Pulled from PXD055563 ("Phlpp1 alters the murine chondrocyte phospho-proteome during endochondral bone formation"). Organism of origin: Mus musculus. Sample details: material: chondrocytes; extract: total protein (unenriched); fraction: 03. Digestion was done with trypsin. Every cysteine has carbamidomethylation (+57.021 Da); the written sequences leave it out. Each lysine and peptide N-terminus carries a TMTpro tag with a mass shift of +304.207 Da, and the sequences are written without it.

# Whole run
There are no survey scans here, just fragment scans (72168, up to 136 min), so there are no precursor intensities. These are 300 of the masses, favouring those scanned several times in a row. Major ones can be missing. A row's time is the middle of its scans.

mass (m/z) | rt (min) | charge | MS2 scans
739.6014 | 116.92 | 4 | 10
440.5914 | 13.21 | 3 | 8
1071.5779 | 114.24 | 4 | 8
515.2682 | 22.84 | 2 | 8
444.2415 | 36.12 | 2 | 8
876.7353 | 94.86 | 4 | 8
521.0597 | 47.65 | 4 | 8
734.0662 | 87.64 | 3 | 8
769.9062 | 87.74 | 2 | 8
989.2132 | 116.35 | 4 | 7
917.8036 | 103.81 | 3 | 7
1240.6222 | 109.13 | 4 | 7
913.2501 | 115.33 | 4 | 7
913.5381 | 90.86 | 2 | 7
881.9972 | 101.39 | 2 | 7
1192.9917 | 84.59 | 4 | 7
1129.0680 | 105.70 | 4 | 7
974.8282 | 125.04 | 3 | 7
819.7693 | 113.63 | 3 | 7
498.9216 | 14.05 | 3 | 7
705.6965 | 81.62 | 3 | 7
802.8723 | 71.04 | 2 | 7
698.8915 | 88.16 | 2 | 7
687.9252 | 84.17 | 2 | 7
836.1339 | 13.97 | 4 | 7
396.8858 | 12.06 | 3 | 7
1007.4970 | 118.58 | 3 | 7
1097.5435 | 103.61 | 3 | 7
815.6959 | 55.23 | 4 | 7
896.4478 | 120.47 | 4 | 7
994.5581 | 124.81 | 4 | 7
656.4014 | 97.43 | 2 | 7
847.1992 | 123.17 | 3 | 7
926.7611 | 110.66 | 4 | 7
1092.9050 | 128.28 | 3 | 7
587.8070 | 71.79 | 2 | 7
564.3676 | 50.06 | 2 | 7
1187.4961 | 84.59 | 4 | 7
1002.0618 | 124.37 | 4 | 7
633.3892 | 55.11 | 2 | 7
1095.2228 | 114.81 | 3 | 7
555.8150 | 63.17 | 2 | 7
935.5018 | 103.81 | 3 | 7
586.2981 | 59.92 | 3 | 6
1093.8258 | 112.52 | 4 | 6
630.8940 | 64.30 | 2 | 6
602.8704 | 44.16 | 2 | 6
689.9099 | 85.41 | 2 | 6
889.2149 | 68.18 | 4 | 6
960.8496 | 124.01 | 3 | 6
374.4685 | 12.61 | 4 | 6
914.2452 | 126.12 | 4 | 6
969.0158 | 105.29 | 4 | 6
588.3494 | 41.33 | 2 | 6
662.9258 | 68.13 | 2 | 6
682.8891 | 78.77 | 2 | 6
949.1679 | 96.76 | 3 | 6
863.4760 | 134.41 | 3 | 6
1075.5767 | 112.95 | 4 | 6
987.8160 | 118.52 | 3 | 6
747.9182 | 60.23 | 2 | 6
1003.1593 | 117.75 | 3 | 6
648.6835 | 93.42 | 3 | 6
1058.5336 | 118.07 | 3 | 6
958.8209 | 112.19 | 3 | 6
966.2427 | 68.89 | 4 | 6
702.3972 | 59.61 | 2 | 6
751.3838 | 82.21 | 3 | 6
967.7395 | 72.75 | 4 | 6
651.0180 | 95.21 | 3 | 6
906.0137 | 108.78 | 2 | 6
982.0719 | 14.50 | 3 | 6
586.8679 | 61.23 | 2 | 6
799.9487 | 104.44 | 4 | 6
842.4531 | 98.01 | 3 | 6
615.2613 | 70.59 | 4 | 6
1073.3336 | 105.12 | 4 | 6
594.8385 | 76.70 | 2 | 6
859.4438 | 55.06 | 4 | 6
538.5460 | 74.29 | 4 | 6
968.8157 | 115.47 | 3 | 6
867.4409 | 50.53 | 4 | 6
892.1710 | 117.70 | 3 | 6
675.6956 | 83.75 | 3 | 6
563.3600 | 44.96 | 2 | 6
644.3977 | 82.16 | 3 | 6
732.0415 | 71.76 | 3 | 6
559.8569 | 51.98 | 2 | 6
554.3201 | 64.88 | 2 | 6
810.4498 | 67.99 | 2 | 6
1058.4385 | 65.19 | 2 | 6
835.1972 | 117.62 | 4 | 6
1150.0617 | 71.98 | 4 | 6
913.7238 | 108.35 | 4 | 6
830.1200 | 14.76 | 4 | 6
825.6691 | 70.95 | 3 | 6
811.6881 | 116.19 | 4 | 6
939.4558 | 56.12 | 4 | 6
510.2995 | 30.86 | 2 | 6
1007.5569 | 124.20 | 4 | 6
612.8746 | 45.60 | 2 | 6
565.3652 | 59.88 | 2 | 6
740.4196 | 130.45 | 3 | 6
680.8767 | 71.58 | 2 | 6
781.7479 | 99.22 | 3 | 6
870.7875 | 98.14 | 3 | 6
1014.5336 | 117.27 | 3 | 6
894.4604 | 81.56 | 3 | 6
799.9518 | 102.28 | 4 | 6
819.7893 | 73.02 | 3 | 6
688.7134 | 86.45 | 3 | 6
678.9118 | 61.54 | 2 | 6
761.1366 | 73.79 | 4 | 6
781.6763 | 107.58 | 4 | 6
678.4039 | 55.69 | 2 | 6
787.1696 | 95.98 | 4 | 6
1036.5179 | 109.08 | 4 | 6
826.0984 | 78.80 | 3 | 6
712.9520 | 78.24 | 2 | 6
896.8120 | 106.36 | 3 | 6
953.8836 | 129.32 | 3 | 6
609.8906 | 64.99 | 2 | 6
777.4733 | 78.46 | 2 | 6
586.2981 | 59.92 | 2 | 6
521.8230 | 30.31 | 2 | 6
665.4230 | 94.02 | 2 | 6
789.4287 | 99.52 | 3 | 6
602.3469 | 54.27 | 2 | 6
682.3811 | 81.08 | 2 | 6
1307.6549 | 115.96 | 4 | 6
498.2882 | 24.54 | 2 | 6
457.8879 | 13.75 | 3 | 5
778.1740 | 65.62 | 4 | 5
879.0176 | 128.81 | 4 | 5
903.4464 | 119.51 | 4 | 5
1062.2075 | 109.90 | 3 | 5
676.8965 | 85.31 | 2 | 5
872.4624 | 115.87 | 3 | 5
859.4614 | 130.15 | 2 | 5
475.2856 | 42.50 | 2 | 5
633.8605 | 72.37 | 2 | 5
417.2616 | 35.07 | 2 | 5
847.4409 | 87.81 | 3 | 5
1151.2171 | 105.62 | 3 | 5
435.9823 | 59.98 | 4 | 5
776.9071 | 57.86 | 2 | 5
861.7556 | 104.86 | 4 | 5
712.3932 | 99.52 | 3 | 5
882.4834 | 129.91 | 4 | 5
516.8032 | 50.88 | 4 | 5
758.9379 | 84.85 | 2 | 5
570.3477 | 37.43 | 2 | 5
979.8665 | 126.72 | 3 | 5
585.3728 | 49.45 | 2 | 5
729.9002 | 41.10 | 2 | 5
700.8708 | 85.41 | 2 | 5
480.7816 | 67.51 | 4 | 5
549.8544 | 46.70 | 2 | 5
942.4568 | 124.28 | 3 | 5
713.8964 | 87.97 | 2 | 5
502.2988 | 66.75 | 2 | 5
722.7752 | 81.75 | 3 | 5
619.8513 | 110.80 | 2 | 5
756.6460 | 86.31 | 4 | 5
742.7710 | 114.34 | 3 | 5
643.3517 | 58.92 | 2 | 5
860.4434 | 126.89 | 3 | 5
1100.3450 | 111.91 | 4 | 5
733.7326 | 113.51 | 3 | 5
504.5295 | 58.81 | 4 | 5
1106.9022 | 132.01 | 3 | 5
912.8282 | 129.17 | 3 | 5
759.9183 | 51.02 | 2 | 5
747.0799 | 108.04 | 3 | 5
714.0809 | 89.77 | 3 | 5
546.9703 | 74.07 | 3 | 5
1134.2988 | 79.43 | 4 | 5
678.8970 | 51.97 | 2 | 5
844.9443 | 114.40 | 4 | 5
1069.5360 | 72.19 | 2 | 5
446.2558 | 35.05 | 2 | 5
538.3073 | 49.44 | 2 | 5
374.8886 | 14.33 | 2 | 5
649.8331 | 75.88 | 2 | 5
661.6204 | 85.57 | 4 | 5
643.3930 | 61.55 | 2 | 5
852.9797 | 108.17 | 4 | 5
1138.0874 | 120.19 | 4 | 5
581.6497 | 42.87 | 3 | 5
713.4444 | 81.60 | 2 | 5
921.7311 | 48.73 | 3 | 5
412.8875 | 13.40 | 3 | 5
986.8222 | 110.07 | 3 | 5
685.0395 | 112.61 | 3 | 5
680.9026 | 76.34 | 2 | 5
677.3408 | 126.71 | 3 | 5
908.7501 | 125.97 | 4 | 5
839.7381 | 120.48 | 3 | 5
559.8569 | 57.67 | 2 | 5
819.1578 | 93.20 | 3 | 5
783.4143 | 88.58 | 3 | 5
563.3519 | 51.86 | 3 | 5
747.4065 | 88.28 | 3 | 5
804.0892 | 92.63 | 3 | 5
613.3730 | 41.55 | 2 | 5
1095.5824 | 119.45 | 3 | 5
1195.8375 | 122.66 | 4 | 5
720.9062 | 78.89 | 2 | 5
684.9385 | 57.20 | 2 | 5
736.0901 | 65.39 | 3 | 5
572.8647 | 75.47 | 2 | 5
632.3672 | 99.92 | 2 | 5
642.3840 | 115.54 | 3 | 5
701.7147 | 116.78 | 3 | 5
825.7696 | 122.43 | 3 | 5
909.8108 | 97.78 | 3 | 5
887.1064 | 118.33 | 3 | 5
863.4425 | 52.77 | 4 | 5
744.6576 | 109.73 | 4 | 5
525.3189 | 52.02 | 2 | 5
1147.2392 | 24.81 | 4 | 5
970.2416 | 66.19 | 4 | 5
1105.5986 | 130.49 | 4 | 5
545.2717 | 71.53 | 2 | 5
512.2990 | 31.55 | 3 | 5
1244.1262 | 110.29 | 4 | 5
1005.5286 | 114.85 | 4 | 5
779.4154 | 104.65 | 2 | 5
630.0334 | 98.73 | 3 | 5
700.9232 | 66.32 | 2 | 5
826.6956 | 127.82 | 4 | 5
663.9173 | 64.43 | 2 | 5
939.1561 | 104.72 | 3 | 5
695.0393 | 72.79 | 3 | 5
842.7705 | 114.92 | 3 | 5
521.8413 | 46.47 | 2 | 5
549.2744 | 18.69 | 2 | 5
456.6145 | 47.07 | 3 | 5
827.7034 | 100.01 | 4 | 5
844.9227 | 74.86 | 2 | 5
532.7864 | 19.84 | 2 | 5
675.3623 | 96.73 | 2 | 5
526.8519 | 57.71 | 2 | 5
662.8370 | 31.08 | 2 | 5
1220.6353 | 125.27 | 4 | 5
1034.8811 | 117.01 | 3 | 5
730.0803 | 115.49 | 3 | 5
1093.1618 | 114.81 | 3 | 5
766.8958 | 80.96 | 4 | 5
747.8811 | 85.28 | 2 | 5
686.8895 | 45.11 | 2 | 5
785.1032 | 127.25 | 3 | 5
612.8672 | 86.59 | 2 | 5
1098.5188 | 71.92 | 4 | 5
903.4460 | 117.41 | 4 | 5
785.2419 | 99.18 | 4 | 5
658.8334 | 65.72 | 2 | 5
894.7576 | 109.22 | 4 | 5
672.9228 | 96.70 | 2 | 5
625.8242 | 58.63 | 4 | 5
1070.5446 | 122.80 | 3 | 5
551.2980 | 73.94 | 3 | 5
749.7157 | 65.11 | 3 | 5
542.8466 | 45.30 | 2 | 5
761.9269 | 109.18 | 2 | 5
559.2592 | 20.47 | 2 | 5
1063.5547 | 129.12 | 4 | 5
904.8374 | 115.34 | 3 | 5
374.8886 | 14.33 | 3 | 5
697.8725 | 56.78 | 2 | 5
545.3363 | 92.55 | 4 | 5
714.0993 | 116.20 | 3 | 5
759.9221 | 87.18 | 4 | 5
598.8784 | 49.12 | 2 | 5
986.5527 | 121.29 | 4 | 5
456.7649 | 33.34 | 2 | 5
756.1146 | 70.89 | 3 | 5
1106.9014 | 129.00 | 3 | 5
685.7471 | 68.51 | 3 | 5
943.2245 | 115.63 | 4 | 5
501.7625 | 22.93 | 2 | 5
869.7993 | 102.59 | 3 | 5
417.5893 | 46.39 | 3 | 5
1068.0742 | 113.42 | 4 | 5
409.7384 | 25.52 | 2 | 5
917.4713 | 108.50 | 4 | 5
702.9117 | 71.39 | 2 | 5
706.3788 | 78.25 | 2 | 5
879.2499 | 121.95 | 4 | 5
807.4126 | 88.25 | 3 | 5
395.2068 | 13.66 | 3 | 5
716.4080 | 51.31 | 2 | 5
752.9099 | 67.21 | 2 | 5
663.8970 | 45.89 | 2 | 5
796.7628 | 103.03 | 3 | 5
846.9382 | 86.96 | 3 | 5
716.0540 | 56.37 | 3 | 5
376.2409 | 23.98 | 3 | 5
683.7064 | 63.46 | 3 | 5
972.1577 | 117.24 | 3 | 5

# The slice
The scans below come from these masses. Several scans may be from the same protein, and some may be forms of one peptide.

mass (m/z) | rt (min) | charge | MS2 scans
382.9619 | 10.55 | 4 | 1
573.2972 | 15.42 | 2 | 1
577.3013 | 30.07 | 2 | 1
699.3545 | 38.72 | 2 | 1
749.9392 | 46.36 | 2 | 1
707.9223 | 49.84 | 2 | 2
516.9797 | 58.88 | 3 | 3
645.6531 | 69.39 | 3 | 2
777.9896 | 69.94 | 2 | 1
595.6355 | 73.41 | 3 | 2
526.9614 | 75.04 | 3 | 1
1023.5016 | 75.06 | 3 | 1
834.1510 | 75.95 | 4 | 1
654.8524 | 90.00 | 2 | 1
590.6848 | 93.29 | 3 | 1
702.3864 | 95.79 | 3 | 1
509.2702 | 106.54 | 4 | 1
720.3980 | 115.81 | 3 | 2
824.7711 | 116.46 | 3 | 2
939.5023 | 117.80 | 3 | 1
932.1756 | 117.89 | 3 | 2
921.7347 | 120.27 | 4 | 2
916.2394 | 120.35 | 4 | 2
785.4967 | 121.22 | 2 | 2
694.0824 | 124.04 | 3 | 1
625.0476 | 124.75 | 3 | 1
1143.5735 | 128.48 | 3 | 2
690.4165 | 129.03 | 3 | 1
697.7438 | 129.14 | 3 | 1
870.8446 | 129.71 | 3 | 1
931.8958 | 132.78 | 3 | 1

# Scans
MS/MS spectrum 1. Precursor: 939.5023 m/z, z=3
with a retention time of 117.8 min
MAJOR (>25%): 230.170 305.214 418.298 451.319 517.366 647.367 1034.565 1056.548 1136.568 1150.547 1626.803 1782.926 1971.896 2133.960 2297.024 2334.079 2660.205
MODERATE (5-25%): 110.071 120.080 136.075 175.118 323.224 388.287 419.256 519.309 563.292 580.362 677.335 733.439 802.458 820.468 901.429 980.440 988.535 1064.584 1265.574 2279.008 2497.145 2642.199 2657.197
Fragment matches: y1 at 451.319, whole tag at 305.214, b3 at 647.367, b14 at 1782.926, y6 at 1034.565, Imm-F at 120.080, y2 at 580.362, b1 at 419.256, b7 at 988.535
Plausible peptides:
1. NLDVGANIFIGNLDPEIDEK with a sodium ion in place of a proton (+21.982 Da); the site is not settled (prob. 40%)

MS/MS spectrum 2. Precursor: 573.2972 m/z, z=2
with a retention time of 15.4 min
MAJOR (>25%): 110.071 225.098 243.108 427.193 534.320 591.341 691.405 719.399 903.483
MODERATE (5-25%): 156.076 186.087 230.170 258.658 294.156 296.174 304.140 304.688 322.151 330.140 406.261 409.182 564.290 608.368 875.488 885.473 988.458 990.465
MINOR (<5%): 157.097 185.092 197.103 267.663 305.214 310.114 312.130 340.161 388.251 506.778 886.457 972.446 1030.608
Fragment matches: b4 at 719.399, Imm-H at 110.071, y2 at 243.108, b3 at 591.341, a4 at 691.405, y2-H2O at 225.098, b2 at 534.320, y4 at 427.193, b6 at 903.483, b1 at 406.261, b6-H2O at 885.473, y4-H2O at 409.182, a6 at 875.488, y3 at 330.140, int PSH-H2O at 304.140, precursor-H2O++ at 564.290, int QG at 186.087, int PSH at 322.151, whole tag at 305.214, y3-H2O at 312.130, int PS-CO at 157.097, int PS at 185.092, b6-NH3 at 886.457
Plausible peptides:
1. TQGQPSHS (prob. 99%)

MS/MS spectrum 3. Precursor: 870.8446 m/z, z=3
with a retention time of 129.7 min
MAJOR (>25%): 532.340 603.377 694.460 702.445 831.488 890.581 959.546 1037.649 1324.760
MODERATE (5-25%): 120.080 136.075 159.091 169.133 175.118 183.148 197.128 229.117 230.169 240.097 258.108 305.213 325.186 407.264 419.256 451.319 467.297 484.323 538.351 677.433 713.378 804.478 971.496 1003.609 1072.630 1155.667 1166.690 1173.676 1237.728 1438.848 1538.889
Fragment matches: b4 at 702.445, y8 at 890.581, b3 at 603.377, b5 at 831.488, b6 at 959.546, y9 at 1037.649, y6 at 694.460, y12 at 1324.760, b2 at 532.340, y10 at 1166.690, b8-H2O at 1155.667, y4 at 484.323, b7 at 1072.630, y11 at 1237.728, int PV at 197.128, b1 at 419.256, int EQ-H2O at 240.097, y4-NH3 at 467.297, int EQ at 258.108, y1 at 175.118, Imm-F at 120.080, int PV-CO at 169.133, b8 at 1173.676, whole tag at 305.213, int VE at 229.117, y14 at 1538.889, int PVPL at 407.264, y6-NH3 at 677.433
Plausible peptides:
1. NLAVEQLTLSAEFPVPLPVLR (prob. 99%)

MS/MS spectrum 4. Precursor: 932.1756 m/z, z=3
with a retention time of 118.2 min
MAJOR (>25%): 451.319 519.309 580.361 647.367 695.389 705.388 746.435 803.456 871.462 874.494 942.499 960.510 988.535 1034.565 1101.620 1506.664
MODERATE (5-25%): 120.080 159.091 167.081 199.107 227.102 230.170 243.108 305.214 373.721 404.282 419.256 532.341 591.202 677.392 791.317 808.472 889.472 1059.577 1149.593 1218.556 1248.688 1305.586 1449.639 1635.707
Fragment matches: b7 at 988.535, b3 at 647.367, b5 at 803.456, b6 at 874.494, y6 at 1034.565, b8 at 1101.620, b4 at 746.435, y3 at 695.389, y1 at 451.319, y2 at 580.361, Imm-F at 120.080, int PE at 227.102, y4 at 808.472, whole tag at 305.214, y7 at 1149.593, b1 at 419.256, int GAN at 243.108, b9 at 1248.688, b2 at 532.341, int PE-CO at 199.107
Plausible peptides:
1. NLDVGANIFIGNLDPEIDEK (prob. 99%)

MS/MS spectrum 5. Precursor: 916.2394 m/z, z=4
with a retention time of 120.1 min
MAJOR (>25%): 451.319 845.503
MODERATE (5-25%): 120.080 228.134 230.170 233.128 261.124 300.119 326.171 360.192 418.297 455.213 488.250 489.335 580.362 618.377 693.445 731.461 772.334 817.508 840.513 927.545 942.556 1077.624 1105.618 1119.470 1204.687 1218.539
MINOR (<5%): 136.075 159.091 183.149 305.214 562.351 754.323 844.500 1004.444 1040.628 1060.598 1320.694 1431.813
Fragment matches: b5 at 845.503, y1 at 451.319, y2 at 580.362, b3 at 618.377, b4 at 731.461, y3 at 693.445, b6 at 942.556, b7 at 1105.618, b8 at 1204.687, y5 at 927.545, int PY-CO at 233.128, int PLD at 326.171, a7 at 1077.624, b1 at 418.297, y4 at 840.513, int PY at 261.124, int LN at 228.134, int PLDE at 455.213, int LNPY at 488.250, a5 at 817.508, b2 at 489.335, Imm-F at 120.080, int PYV at 360.192, whole tag at 305.214, y2-H2O at 562.351, y6 at 1040.628, b10 at 1431.813, Imm-Y at 136.075
Plausible peptides:
1. IAELNPYVQVSSSSAPLDETTDLSFLEK (prob. 99%)

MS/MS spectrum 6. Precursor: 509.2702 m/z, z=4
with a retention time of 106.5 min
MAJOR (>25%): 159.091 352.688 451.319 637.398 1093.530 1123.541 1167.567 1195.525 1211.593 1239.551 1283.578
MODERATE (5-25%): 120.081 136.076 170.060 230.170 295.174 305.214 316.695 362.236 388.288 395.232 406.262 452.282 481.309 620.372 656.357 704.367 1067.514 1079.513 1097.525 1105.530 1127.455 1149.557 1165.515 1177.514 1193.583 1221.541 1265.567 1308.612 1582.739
Fragment matches: none made
Plausible peptides: unknown

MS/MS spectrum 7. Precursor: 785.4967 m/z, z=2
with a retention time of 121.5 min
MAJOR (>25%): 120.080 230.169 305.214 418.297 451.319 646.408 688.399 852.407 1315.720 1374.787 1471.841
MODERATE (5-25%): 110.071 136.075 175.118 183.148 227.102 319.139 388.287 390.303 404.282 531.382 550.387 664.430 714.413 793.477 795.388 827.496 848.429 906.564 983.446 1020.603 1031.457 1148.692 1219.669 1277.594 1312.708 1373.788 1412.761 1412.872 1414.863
Fragment matches: y1 at 451.319, whole tag at 305.214, Imm-F at 120.080, b1 at 418.297, b3 at 646.408, b5 at 906.564, b4 at 793.477, a1 at 390.303, y3 at 664.430, b2 at 531.382, y2 at 550.387, b6 at 1020.603
Plausible peptides:
1. LLDFLNVK (prob. 99%)

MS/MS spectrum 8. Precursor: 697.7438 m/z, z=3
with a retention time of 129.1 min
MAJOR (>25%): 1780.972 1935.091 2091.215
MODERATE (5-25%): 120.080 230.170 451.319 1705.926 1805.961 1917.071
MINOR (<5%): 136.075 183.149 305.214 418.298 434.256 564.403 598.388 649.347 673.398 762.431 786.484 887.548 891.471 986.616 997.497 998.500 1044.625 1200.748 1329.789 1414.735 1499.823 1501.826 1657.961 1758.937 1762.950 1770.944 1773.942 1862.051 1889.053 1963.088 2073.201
Fragment matches: none made
Plausible peptides: unassigned

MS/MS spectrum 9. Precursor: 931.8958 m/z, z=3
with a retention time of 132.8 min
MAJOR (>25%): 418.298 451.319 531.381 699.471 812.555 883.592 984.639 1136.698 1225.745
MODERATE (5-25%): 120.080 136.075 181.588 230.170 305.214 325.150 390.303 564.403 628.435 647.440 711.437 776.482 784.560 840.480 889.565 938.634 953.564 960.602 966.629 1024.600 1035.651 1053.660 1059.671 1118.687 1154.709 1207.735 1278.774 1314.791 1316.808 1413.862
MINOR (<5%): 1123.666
Fragment matches: b5 at 812.555, b4 at 699.471, b6 at 883.592, b7 at 984.639, b10-H2O at 1225.745, b2 at 531.381, y1 at 451.319, b1 at 418.298, b9-H2O at 1154.709, b8-H2O at 1053.660, y2 at 564.403, b11 at 1314.791, y5-CH4SO at 889.565, b7-H2O at 966.629, y6-CH4SO at 960.602, y3-CH4SO at 647.440, y4-CH4SO at 776.482, y6 at 1024.600, y5 at 953.564, whole tag at 305.214, y4 at 840.480, a5 at 784.560, y3 at 711.437, y7-CH4SO at 1059.671, b3 at 628.435, y10-CH4SO at 1316.808, b12 at 1413.862, a1 at 390.303, y7 at 1123.666
Plausible peptides:
1. IIPAIATSTAAVSGLVALEM(ox)IK (prob. 99%)

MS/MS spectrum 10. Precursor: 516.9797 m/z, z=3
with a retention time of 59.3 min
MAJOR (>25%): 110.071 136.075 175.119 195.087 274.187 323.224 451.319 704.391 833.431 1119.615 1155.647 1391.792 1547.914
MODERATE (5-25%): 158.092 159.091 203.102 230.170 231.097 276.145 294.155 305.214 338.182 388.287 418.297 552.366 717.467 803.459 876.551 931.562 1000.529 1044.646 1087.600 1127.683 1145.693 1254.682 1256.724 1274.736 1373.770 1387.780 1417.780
Fragment matches: y2 at 274.187, y1 at 175.119, precursor at 1547.914, y6 at 704.391, y10 at 1087.600, b9-H2O at 1256.724, y7 at 803.459, whole tag at 305.214, b6 at 931.562, b8-H2O at 1127.683, y1-NH3 at 158.092, b8 at 1145.693, b9 at 1274.736, b7 at 1044.646
Plausible peptides:
1. RANVVSLTEVR as its M+1 isotope (prob. 99%)

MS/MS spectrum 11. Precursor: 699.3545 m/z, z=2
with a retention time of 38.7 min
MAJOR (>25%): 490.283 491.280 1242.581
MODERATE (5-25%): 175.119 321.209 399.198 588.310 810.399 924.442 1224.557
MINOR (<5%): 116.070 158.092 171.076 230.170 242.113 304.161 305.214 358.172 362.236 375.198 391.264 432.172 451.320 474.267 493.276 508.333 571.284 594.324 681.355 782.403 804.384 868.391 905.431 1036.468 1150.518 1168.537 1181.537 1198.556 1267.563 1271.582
Fragment matches: y1 at 175.119, y5 at 588.310, b6 at 924.442, b5 at 810.399, y1-NH3 at 158.092, b3 at 594.324, whole tag at 305.214, b4 at 681.355, y4 at 474.267, b1 at 362.236, y5-NH3 at 571.284, y3 at 375.198, b2 at 493.276, a5 at 782.403, y8 at 905.431, y7 at 804.384, y3-NH3 at 358.172, y9 at 1036.468, int TSEN at 432.172, y2 at 304.161
Plausible peptides:
1. GMTSENVAER (prob. 99%)

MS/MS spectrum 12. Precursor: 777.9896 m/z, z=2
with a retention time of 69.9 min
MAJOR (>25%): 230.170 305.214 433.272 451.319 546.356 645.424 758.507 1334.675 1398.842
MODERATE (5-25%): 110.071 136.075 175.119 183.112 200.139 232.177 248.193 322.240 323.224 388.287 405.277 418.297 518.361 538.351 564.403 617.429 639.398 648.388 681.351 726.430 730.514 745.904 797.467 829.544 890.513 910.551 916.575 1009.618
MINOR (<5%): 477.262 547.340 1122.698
Fragment matches: b1 at 433.272, b3 at 645.424, b2 at 546.356, whole tag at 305.214, b4 at 758.507, y1 at 451.319, y5 at 797.467, y4 at 726.430, a2 at 518.361, a1 at 405.277, b5 at 829.544, y2 at 538.351, y6 at 910.551, y7 at 1009.618, y3 at 639.398, a3 at 617.429, b6 at 916.575, a4 at 730.514, y8 at 1122.698
Plausible peptides:
1. QIVIASTSK (prob. 99%)

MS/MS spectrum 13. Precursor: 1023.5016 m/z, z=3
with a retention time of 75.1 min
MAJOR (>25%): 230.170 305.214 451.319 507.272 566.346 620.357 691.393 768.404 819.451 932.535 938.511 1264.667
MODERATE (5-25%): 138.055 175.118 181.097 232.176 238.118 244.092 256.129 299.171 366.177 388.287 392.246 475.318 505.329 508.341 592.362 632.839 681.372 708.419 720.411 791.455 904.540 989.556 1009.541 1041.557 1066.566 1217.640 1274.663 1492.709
Fragment matches: b5 at 819.451, y4 at 768.404, b4 at 691.393, y1 at 451.319, b2 at 507.272, b3 at 620.357, b6 at 932.535, y6 at 938.511, y2 at 566.346, y10 at 1264.667, whole tag at 305.214, y7 at 1009.541, a6 at 904.540, b7 at 989.556, b1 at 392.246, a3 at 592.362, a5 at 791.455, y3 at 681.372, int PTG at 256.129, y8 at 1066.566, y10++ at 632.839, int PTG-H2O at 238.118, int NE at 244.092, b12 at 1274.663, b11 at 1217.640, int QLG at 299.171
Plausible peptides:
1. SDLAQLGGGGGGGDDNEPTGAGISDDK (prob. 99%)

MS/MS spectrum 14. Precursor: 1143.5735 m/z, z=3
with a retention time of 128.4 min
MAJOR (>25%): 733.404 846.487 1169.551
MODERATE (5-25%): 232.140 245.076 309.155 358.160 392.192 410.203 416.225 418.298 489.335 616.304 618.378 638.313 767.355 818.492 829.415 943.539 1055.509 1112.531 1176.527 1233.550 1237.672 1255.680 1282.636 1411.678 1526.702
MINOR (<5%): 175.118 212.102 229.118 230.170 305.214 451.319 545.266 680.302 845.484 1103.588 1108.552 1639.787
Fragment matches: b5 at 846.487, b4 at 733.404, y12-CH4SO at 1169.551, int PPNTLD at 638.313, y11-CH4SO at 1112.531, b1 at 418.298, y10-CH4SO at 1055.509, y15-CH4SO at 1526.702, b9 at 1255.680, y12 at 1233.550, y6-CH4SO at 616.304, a5 at 818.492, int PPNT at 410.203, b2 at 489.335, y13-CH4SO at 1282.636, b6 at 943.539, int ED at 245.076, y4-CH4SO at 416.225, int PPN at 309.155, y8-CH4SO at 829.415, y2 at 232.140, y11 at 1176.527, int EDL at 358.160, b9-H2O at 1237.672, y14-CH4SO at 1411.678, b3 at 618.378, y6 at 680.302, int DL at 229.118, whole tag at 305.214, y1 at 175.118, y16-CH4SO at 1639.787, y5-CH4SO at 545.266, int PN at 212.102
Plausible peptides:
1. LAEDLPPNTLDELIDELGGPENVAEM(ox)TGR (prob. 90%)

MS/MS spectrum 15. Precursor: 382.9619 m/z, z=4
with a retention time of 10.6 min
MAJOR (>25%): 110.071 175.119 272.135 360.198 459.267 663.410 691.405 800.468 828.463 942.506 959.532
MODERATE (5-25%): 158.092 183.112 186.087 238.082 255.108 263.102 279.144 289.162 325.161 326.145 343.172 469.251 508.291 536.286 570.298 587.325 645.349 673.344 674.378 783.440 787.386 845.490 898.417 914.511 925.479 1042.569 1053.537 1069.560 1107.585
Fragment matches: y3 at 360.198, a4 at 800.468, b3 at 691.405, b5 at 942.506, b4 at 828.463, y1 at 175.119, Imm-H at 110.071, a3 at 663.410, y4 at 459.267, y2-NH3 at 272.135, y2 at 289.162, y5-NH3 at 570.298, y3-NH3 at 343.172, b6-NH3 at 1053.537, y1-NH3 at 158.092, a5 at 914.511, b3-NH3 at 674.378, b5-NH3 at 925.479, int AN at 186.087, y5 at 587.325
Plausible peptides:
1. RTEHNQVANR (prob. 99%)

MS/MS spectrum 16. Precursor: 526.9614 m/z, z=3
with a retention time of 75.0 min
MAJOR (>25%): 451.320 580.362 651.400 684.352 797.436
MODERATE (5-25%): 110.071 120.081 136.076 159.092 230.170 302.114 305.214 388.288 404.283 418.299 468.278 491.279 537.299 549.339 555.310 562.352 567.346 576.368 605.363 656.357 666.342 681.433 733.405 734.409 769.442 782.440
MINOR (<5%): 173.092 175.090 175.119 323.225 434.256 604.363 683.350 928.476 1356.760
Fragment matches: b3 at 684.352, y1 at 451.320, b4 at 797.436, y2 at 580.362, y3 at 651.400, whole tag at 305.214, a3 at 656.357, b1 at 468.278, y2-H2O at 562.352, b2 at 555.310, a4 at 769.442, b3-H2O at 666.342, y4 at 782.440, b2-H2O at 537.299, Imm-Y at 136.076, b5 at 928.476
Plausible peptides:
1. YSEIMAEK (prob. 99%)

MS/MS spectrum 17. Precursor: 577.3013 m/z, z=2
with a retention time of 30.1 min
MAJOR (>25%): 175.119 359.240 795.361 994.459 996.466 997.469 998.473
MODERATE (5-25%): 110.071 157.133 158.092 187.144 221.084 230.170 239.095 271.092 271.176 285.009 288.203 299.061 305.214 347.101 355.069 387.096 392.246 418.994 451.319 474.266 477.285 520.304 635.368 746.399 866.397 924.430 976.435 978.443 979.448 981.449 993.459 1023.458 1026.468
Fragment matches: y3 at 359.240, y1 at 175.119, b4 at 795.361, b5 at 866.397, whole tag at 305.214, b2 at 520.304, y1-NH3 at 158.092, int CDA at 347.101, b1 at 392.246, y2-NH3 at 271.176, y2 at 288.203, y4 at 474.266
Plausible peptides:
1. SQCDAIR (prob. 99%)

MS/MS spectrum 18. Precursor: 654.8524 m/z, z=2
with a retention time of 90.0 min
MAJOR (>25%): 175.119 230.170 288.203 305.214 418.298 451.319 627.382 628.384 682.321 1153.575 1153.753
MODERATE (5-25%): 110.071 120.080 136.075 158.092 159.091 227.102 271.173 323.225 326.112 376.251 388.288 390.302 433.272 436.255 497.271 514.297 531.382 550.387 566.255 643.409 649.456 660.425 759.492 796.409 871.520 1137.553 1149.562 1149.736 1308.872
Fragment matches: y1 at 175.119, y2 at 288.203, b3 at 682.321, y5 at 627.382, whole tag at 305.214, y4 at 514.297, y4-NH3 at 497.271, y2-NH3 at 271.173, b1 at 436.255, y1-NH3 at 158.092
Plausible peptides:
1. MMDIPEIR (prob. 98%)

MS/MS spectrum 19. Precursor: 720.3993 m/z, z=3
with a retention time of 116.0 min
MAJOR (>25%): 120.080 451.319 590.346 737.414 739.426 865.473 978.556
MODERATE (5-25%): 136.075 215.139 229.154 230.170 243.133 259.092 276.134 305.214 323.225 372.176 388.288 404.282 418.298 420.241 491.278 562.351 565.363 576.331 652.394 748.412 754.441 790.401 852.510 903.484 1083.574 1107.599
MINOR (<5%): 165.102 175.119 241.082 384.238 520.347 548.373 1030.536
Fragment matches: b5 at 865.473, b3 at 590.346, b4 at 737.414, y4 at 739.426, b6 at 978.556, y1 at 451.319, Imm-F at 120.080, y3 at 652.394, int FQ at 276.134, b1 at 420.241, y2 at 565.363, b2 at 491.278, whole tag at 305.214, y5 at 852.510, int LE at 243.133, b7 at 1107.599, int EE at 259.092, int LEE at 372.176, a3 at 562.351, int LE-CO at 215.139, int EE-H2O at 241.082
Plausible peptides:
1. N(deam)AVFQLEEALSSNK (prob. 99%)

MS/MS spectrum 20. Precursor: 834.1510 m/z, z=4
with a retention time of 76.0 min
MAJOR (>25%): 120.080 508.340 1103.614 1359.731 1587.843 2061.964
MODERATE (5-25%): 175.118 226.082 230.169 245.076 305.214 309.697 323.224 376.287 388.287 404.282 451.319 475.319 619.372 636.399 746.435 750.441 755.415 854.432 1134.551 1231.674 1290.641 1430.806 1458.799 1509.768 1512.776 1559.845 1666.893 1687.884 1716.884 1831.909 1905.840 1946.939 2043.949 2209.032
Fragment matches: b15 at 2061.964, y2 at 508.340, b7 at 1103.614, b9 at 1359.731, b11 at 1587.843, Imm-F at 120.080, b10 at 1458.799, y1 at 451.319, b1 at 404.282, whole tag at 305.214, b13 at 1831.909, b12 at 1716.884, b15-H2O at 2043.949, b14 at 1946.939, b16 at 2209.032, b2 at 475.319, y3-NH3 at 619.372, y3 at 636.399, b8 at 1231.674, int ED at 245.076, a11 at 1559.845, a10 at 1430.806, a1 at 376.287, y4 at 750.441
Plausible peptides:
1. VAPYRPDQQVEEDDDFMDENQGK (prob. 99%)

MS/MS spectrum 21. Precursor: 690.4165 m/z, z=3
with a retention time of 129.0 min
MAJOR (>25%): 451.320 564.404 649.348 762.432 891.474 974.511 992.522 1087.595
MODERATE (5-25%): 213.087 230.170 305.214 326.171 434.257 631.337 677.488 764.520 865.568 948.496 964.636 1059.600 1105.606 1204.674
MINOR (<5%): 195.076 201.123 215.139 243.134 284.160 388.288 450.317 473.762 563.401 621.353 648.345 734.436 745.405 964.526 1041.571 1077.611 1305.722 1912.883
Fragment matches: b6-H2O at 974.511, b3 at 649.348, y2 at 564.404, b6 at 992.522, y1 at 451.320, b4 at 762.432, b5 at 891.474, b7-H2O at 1087.595, y5 at 865.568, b7 at 1105.606, y4 at 764.520, y3 at 677.488, b3-H2O at 631.337, b1 at 434.257, b8 at 1204.674, y6 at 964.636, whole tag at 305.214, a6 at 964.526, int VT at 201.123, a4 at 734.436, a3 at 621.353, int IE at 243.134, b9 at 1305.722, int TL at 215.139, a7 at 1077.611, b4-NH3 at 745.405
Plausible peptides:
1. ESQIETLVTSLLK (prob. 99%)

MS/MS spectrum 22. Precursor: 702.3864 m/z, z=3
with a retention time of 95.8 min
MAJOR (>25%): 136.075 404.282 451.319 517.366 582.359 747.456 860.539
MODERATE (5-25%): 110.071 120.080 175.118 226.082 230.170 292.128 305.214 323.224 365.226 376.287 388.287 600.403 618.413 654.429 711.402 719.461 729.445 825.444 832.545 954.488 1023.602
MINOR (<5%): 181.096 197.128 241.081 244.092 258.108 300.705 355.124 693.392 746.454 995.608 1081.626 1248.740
Fragment matches: b4 at 747.456, b5 at 860.539, y1 at 451.319, Imm-Y at 136.075, y2 at 582.359, b1 at 404.282, b2 at 517.366, b3 at 618.413, whole tag at 305.214, b6 at 1023.602, b3-H2O at 600.403, b4-H2O at 729.445, y4 at 825.444, a4 at 719.461, y3 at 711.402, int YQ at 292.128, a1 at 376.287, y5 at 954.488, a5 at 832.545, int EN-H2O at 226.082, int QE at 258.108, int EN at 244.092, y3-H2O at 693.392, a6 at 995.608
Plausible peptides:
1. VITELYQENEMK (prob. 99%)

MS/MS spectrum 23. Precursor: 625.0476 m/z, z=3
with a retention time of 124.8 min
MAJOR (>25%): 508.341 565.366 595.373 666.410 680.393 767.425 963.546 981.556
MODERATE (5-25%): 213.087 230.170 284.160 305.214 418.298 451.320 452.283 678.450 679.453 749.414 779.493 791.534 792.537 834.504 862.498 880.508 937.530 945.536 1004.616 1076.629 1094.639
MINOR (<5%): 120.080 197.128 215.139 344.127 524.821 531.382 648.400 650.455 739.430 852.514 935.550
Fragment matches: b6-H2O at 963.546, b4 at 767.425, b6 at 981.556, y3 at 595.373, y4 at 666.410, y2 at 508.341, b3 at 680.393, b2 at 565.366, b5 at 880.508, b4-H2O at 749.414, y1 at 451.320, b1 at 418.298, b7-H2O at 1076.629, b5-H2O at 862.498, y5 at 779.493, b7 at 1094.639, whole tag at 305.214, Imm-F at 120.080, int LT-H2O at 197.128, y4-H2O at 648.400, int LT at 215.139, a5 at 852.514, a4 at 739.430
Plausible peptides:
1. LFDSLTLLASGK (prob. 99%)

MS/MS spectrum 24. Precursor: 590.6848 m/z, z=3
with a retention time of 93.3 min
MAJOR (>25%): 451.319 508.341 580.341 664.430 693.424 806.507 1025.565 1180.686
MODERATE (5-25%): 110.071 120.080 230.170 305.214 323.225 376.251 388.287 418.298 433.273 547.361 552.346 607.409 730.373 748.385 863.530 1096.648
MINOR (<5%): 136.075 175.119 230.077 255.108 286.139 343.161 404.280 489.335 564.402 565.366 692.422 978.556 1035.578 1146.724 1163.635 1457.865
Fragment matches: b4 at 693.424, y2 at 508.341, b3 at 580.341, y1 at 451.319, y4 at 664.430, b5 at 806.507, b2 at 433.273, whole tag at 305.214, Imm-F at 120.080, b6 at 863.530, y3 at 607.409, b1 at 376.251, a3 at 552.346, b7 at 978.556, b10 at 1163.635, int IGD at 286.139, int GDG at 230.077, b8 at 1035.578, int IGDG at 343.161
Plausible peptides:
1. AGFLIGDGAGVGK (prob. 99%)

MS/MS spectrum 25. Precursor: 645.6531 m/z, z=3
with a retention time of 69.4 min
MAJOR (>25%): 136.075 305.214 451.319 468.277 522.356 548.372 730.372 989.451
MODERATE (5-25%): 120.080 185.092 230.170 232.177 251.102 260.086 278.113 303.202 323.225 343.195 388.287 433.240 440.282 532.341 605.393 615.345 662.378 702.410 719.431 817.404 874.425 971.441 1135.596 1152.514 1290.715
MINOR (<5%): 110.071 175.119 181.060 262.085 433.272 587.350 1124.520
Fragment matches: y1 at 451.319, b6 at 989.451, Imm-Y at 136.075, y2 at 522.356, b1 at 468.277, b3 at 730.372, whole tag at 305.214, b2 at 615.345, y3-CH4SO at 605.393, a1 at 440.282, Imm-F at 120.080, y4-CH4SO at 719.431, b4 at 817.404, int DSG at 260.086, b5 at 874.425, b7 at 1152.514, int YN at 278.113, b6-H2O at 971.441, a7 at 1124.520, a2 at 587.350, int NM(ox) at 262.085
Plausible peptides:
1. YFDSGDYNM(ox)AK (prob. 99%)

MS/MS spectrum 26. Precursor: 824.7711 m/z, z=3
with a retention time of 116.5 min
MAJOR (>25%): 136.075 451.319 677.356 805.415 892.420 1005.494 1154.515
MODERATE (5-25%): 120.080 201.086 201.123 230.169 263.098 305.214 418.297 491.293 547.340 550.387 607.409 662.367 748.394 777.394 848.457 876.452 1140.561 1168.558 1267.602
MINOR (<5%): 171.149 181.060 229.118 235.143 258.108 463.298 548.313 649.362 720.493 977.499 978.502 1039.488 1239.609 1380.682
Fragment matches: b7 at 1154.515, b5 at 892.420, y1 at 451.319, y3 at 607.409, b8 at 1267.602, Imm-F at 120.080, b1 at 418.297, whole tag at 305.214, b3 at 662.367, b4 at 777.394, y2 at 550.387, b2 at 547.340, y12++ at 848.457, y4 at 720.493, b6 at 1039.488, a8 at 1239.609, b9 at 1380.682
Plausible peptides:
1. LEDDDFDLIEENLGVK (prob. 99%)

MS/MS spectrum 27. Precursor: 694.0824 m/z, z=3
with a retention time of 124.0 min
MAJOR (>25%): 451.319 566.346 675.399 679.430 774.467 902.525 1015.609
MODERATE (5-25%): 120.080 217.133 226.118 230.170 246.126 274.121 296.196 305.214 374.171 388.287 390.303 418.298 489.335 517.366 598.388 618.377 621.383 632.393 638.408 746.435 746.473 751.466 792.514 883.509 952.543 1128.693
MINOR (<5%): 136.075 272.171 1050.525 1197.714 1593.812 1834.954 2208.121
Fragment matches: b4 at 675.399, b5 at 774.467, b6 at 902.525, y2 at 566.346, y1 at 451.319, y3 at 679.430, b7 at 1015.609, b3 at 618.377, b1 at 418.298, y5 at 952.543, y4 at 792.514, b2 at 489.335, whole tag at 305.214, a5 at 746.473, int LC-CO at 246.126, int LC at 274.121, b8 at 1128.693, a1 at 390.303
Plausible peptides:
1. LAEGVQLLCLIDK (prob. 99%)

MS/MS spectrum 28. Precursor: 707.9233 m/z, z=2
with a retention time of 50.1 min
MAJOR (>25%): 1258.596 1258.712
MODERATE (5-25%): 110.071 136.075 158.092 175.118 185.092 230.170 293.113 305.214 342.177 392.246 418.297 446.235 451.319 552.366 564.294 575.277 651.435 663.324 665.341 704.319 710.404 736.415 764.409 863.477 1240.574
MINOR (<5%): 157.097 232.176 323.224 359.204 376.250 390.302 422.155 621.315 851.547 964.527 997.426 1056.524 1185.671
Fragment matches: b5 at 764.409, y1 at 451.319, b3 at 564.294, b4 at 665.341, y2 at 552.366, whole tag at 305.214, a5 at 736.415, y3 at 651.435, b6 at 863.477, b1 at 392.246, b7 at 964.527, y5 at 851.547
Plausible peptides:
1. SGDTVVTK (prob. 99%)
Another precursor seems to contribute: LYEEESPSR/2 at m/z 707.36, with y1 at 175.118, y3 at 359.204, y4 at 446.235, y5 at 575.277, y6 at 704.319, b3 at 710.404

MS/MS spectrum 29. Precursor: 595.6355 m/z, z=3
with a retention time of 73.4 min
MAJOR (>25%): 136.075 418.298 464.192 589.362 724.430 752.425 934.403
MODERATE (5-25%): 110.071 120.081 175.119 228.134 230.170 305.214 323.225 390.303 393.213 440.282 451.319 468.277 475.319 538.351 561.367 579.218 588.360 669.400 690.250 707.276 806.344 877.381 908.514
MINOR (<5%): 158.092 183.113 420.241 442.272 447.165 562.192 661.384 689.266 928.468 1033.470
Fragment matches: b3 at 589.362, Imm-Y at 136.075, y8 at 934.403, b4 at 752.425, y3 at 464.192, a4 at 724.430, b1 at 418.298, y5 at 707.276, whole tag at 305.214, y1 at 175.119, b2 at 475.319, y4 at 579.218, y6 at 806.344, a3 at 561.367, int VQ at 228.134, y5-NH3 at 690.250, b6 at 908.514, a1 at 390.303, y7 at 877.381, y3-NH3 at 447.165, y9 at 1033.470, y1-NH3 at 158.092, y4-NH3 at 562.192, y5-H2O at 689.266
Plausible peptides:
1. LGNYVGAVQDCER (prob. 99%)

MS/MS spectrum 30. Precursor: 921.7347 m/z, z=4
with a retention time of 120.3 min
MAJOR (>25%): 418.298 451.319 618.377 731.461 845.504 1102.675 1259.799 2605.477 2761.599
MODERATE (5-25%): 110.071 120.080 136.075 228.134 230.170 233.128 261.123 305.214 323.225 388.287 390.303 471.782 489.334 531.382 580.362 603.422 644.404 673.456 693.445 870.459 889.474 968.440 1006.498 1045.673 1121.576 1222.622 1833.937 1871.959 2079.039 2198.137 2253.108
Fragment matches: b5 at 845.504, b1 at 418.298, y1 at 451.319, b3 at 618.377, b4 at 731.461, int PY-CO at 233.128, whole tag at 305.214, y2 at 580.362, Imm-F at 120.080, y3 at 693.445, Imm-Y at 136.075, y18 at 2253.108, a1 at 390.303, int PY at 261.123, y13 at 1833.937, int LN at 228.134, y16 at 2079.039, b2 at 489.334, b18 at 2198.137
Plausible peptides:
1. IAELNPYVQVSSSSAPLDETTDLSFLEK + a sodium ion in place of a proton (+21.982 Da) (site open) (prob. 40%)

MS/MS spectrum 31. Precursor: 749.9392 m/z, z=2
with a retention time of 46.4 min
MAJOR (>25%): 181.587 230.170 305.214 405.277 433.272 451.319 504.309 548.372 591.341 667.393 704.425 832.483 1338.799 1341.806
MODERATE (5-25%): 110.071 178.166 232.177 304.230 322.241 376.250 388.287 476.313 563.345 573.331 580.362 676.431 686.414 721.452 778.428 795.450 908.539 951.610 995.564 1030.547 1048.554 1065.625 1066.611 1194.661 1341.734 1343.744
Fragment matches: b1 at 433.272, y1 at 451.319, b3 at 591.341, whole tag at 305.214, y3 at 667.393, b2 at 504.309, b5 at 832.483, b4 at 704.425, a1 at 405.277, y2 at 580.362, y4 at 795.450, a2 at 476.313, y6 at 995.564, b3-H2O at 573.331, a3 at 563.345, y5 at 908.539, y7 at 1066.611, a4 at 676.431, y4-NH3 at 778.428, b7 at 1048.554, b7-H2O at 1030.547, b4-H2O at 686.414
Plausible peptides:
1. QASLQSEK (prob. 99%)

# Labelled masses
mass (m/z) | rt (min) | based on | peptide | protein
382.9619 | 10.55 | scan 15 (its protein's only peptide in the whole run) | RTEHNQVANR | Tmpo (rests on one peptide)
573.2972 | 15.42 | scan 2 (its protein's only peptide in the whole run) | TQGQPSHS | Tmem234 (rests on one peptide)
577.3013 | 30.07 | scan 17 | SQCDAIR | Wdr11
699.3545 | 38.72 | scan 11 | GMTSENVAER | Acaa1a
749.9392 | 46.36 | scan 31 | QASLQSEK | Mia2
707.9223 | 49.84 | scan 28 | SGDTVVTK | Wdr11
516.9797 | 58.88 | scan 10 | RANVVSLTEVR as its M+1 isotope | Dnttip2
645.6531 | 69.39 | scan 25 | YFDSGDYNM(ox)AK | Arpp19 (or a close relative)
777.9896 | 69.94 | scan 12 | QIVIASTSK | Dnttip2
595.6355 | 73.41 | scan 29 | LGNYVGAVQDCER | Sgta
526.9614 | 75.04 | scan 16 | YSEIMAEK | Dnttip2
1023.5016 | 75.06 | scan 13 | SDLAQLGGGGGGGDDNEPTGAGISDDK | Dnttip2
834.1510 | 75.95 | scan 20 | VAPYRPDQQVEEDDDFMDENQGK | Supt6h
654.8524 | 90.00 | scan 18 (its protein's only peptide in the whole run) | MMDIPEIR | Cmss1 (rests on one peptide)
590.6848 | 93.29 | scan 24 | AGFLIGDGAGVGK | Sbno1 (or a close relative)
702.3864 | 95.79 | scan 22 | VITELYQENEMK | Mia2
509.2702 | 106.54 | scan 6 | not assigned | -
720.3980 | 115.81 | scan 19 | N(deam)AVFQLEEALSSNK | Uba6
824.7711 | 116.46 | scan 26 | LEDDDFDLIEENLGVK | Supt6h
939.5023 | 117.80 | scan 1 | NLDVGANIFIGNLDPEIDEK and a sodium ion in place of a proton (+21.982 Da), position not fixed by the fragments (only a guess) | Sf3b4, if the peptide is right
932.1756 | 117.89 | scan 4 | NLDVGANIFIGNLDPEIDEK | Sf3b4
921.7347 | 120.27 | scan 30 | IAELNPYVQVSSSSAPLDETTDLSFLEK and a sodium ion in place of a proton (+21.982 Da), position not fixed by the fragments (only a guess) | Uba6, if the peptide is right
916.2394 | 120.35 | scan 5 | IAELNPYVQVSSSSAPLDETTDLSFLEK | Uba6
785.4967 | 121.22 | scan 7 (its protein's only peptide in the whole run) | LLDFLNVK | Dipk2a (rests on one peptide)
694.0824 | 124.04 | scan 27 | LAEGVQLLCLIDK | Wdr11
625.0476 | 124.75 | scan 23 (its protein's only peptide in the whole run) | LFDSLTLLASGK | Abcg2 (rests on one peptide)
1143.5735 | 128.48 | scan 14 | LAEDLPPNTLDELIDELGGPENVAEM(ox)TGR | Sbno1
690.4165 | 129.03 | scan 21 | ESQIETLVTSLLK | Mia2
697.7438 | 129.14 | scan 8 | not assigned | -
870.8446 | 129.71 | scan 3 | NLAVEQLTLSAEFPVPLPVLR | Mrpl44
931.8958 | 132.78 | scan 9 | IIPAIATSTAAVSGLVALEM(ox)IK | Uba6

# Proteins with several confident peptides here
- Scans 5, 9 and 19: 3 peptides of Ubiquitin-like modifier-activating enzyme 6 (Uba6, Q8C7R4). These scans cover residues 126-153, 823-836 and 890-911 of its 1053 residues. Scan 30 may belong here too.
- Scans 10, 12, 13 and 16: 4 peptides of Deoxynucleotidyltransferase terminal-interacting protein 2 (Dnttip2, Q8R2M2). These scans cover residues 103-111, 284-294, 386-412 and 734-741 of its 758 residues.
- Scans 14 and 24: 2 peptides of Protein strawberry notch homolog 1 (Sbno1, Q689Z5). These scans cover residues 313-325 and 862-890 of its 1390 residues. 1 of the peptides could also come from a close relative.
- Scans 17, 27 and 28: 3 peptides of WD repeat-containing protein 11 (Wdr11, Q8K1X1). These scans cover residues 345-351, 943-950 and 1062-1074 of its 1223 residues.
- Scans 20 and 26: 2 peptides of Transcription elongation factor SPT6 (Supt6h, Q62383). These scans cover residues 96-111 and 755-777 of its 1726 residues.
- Scans 21, 22 and 31: 3 peptides of Melanoma inhibitory activity protein 2 (Mia2, Q91ZV0). These scans cover residues 858-870, 956-963 and 979-990 of its 1396 residues.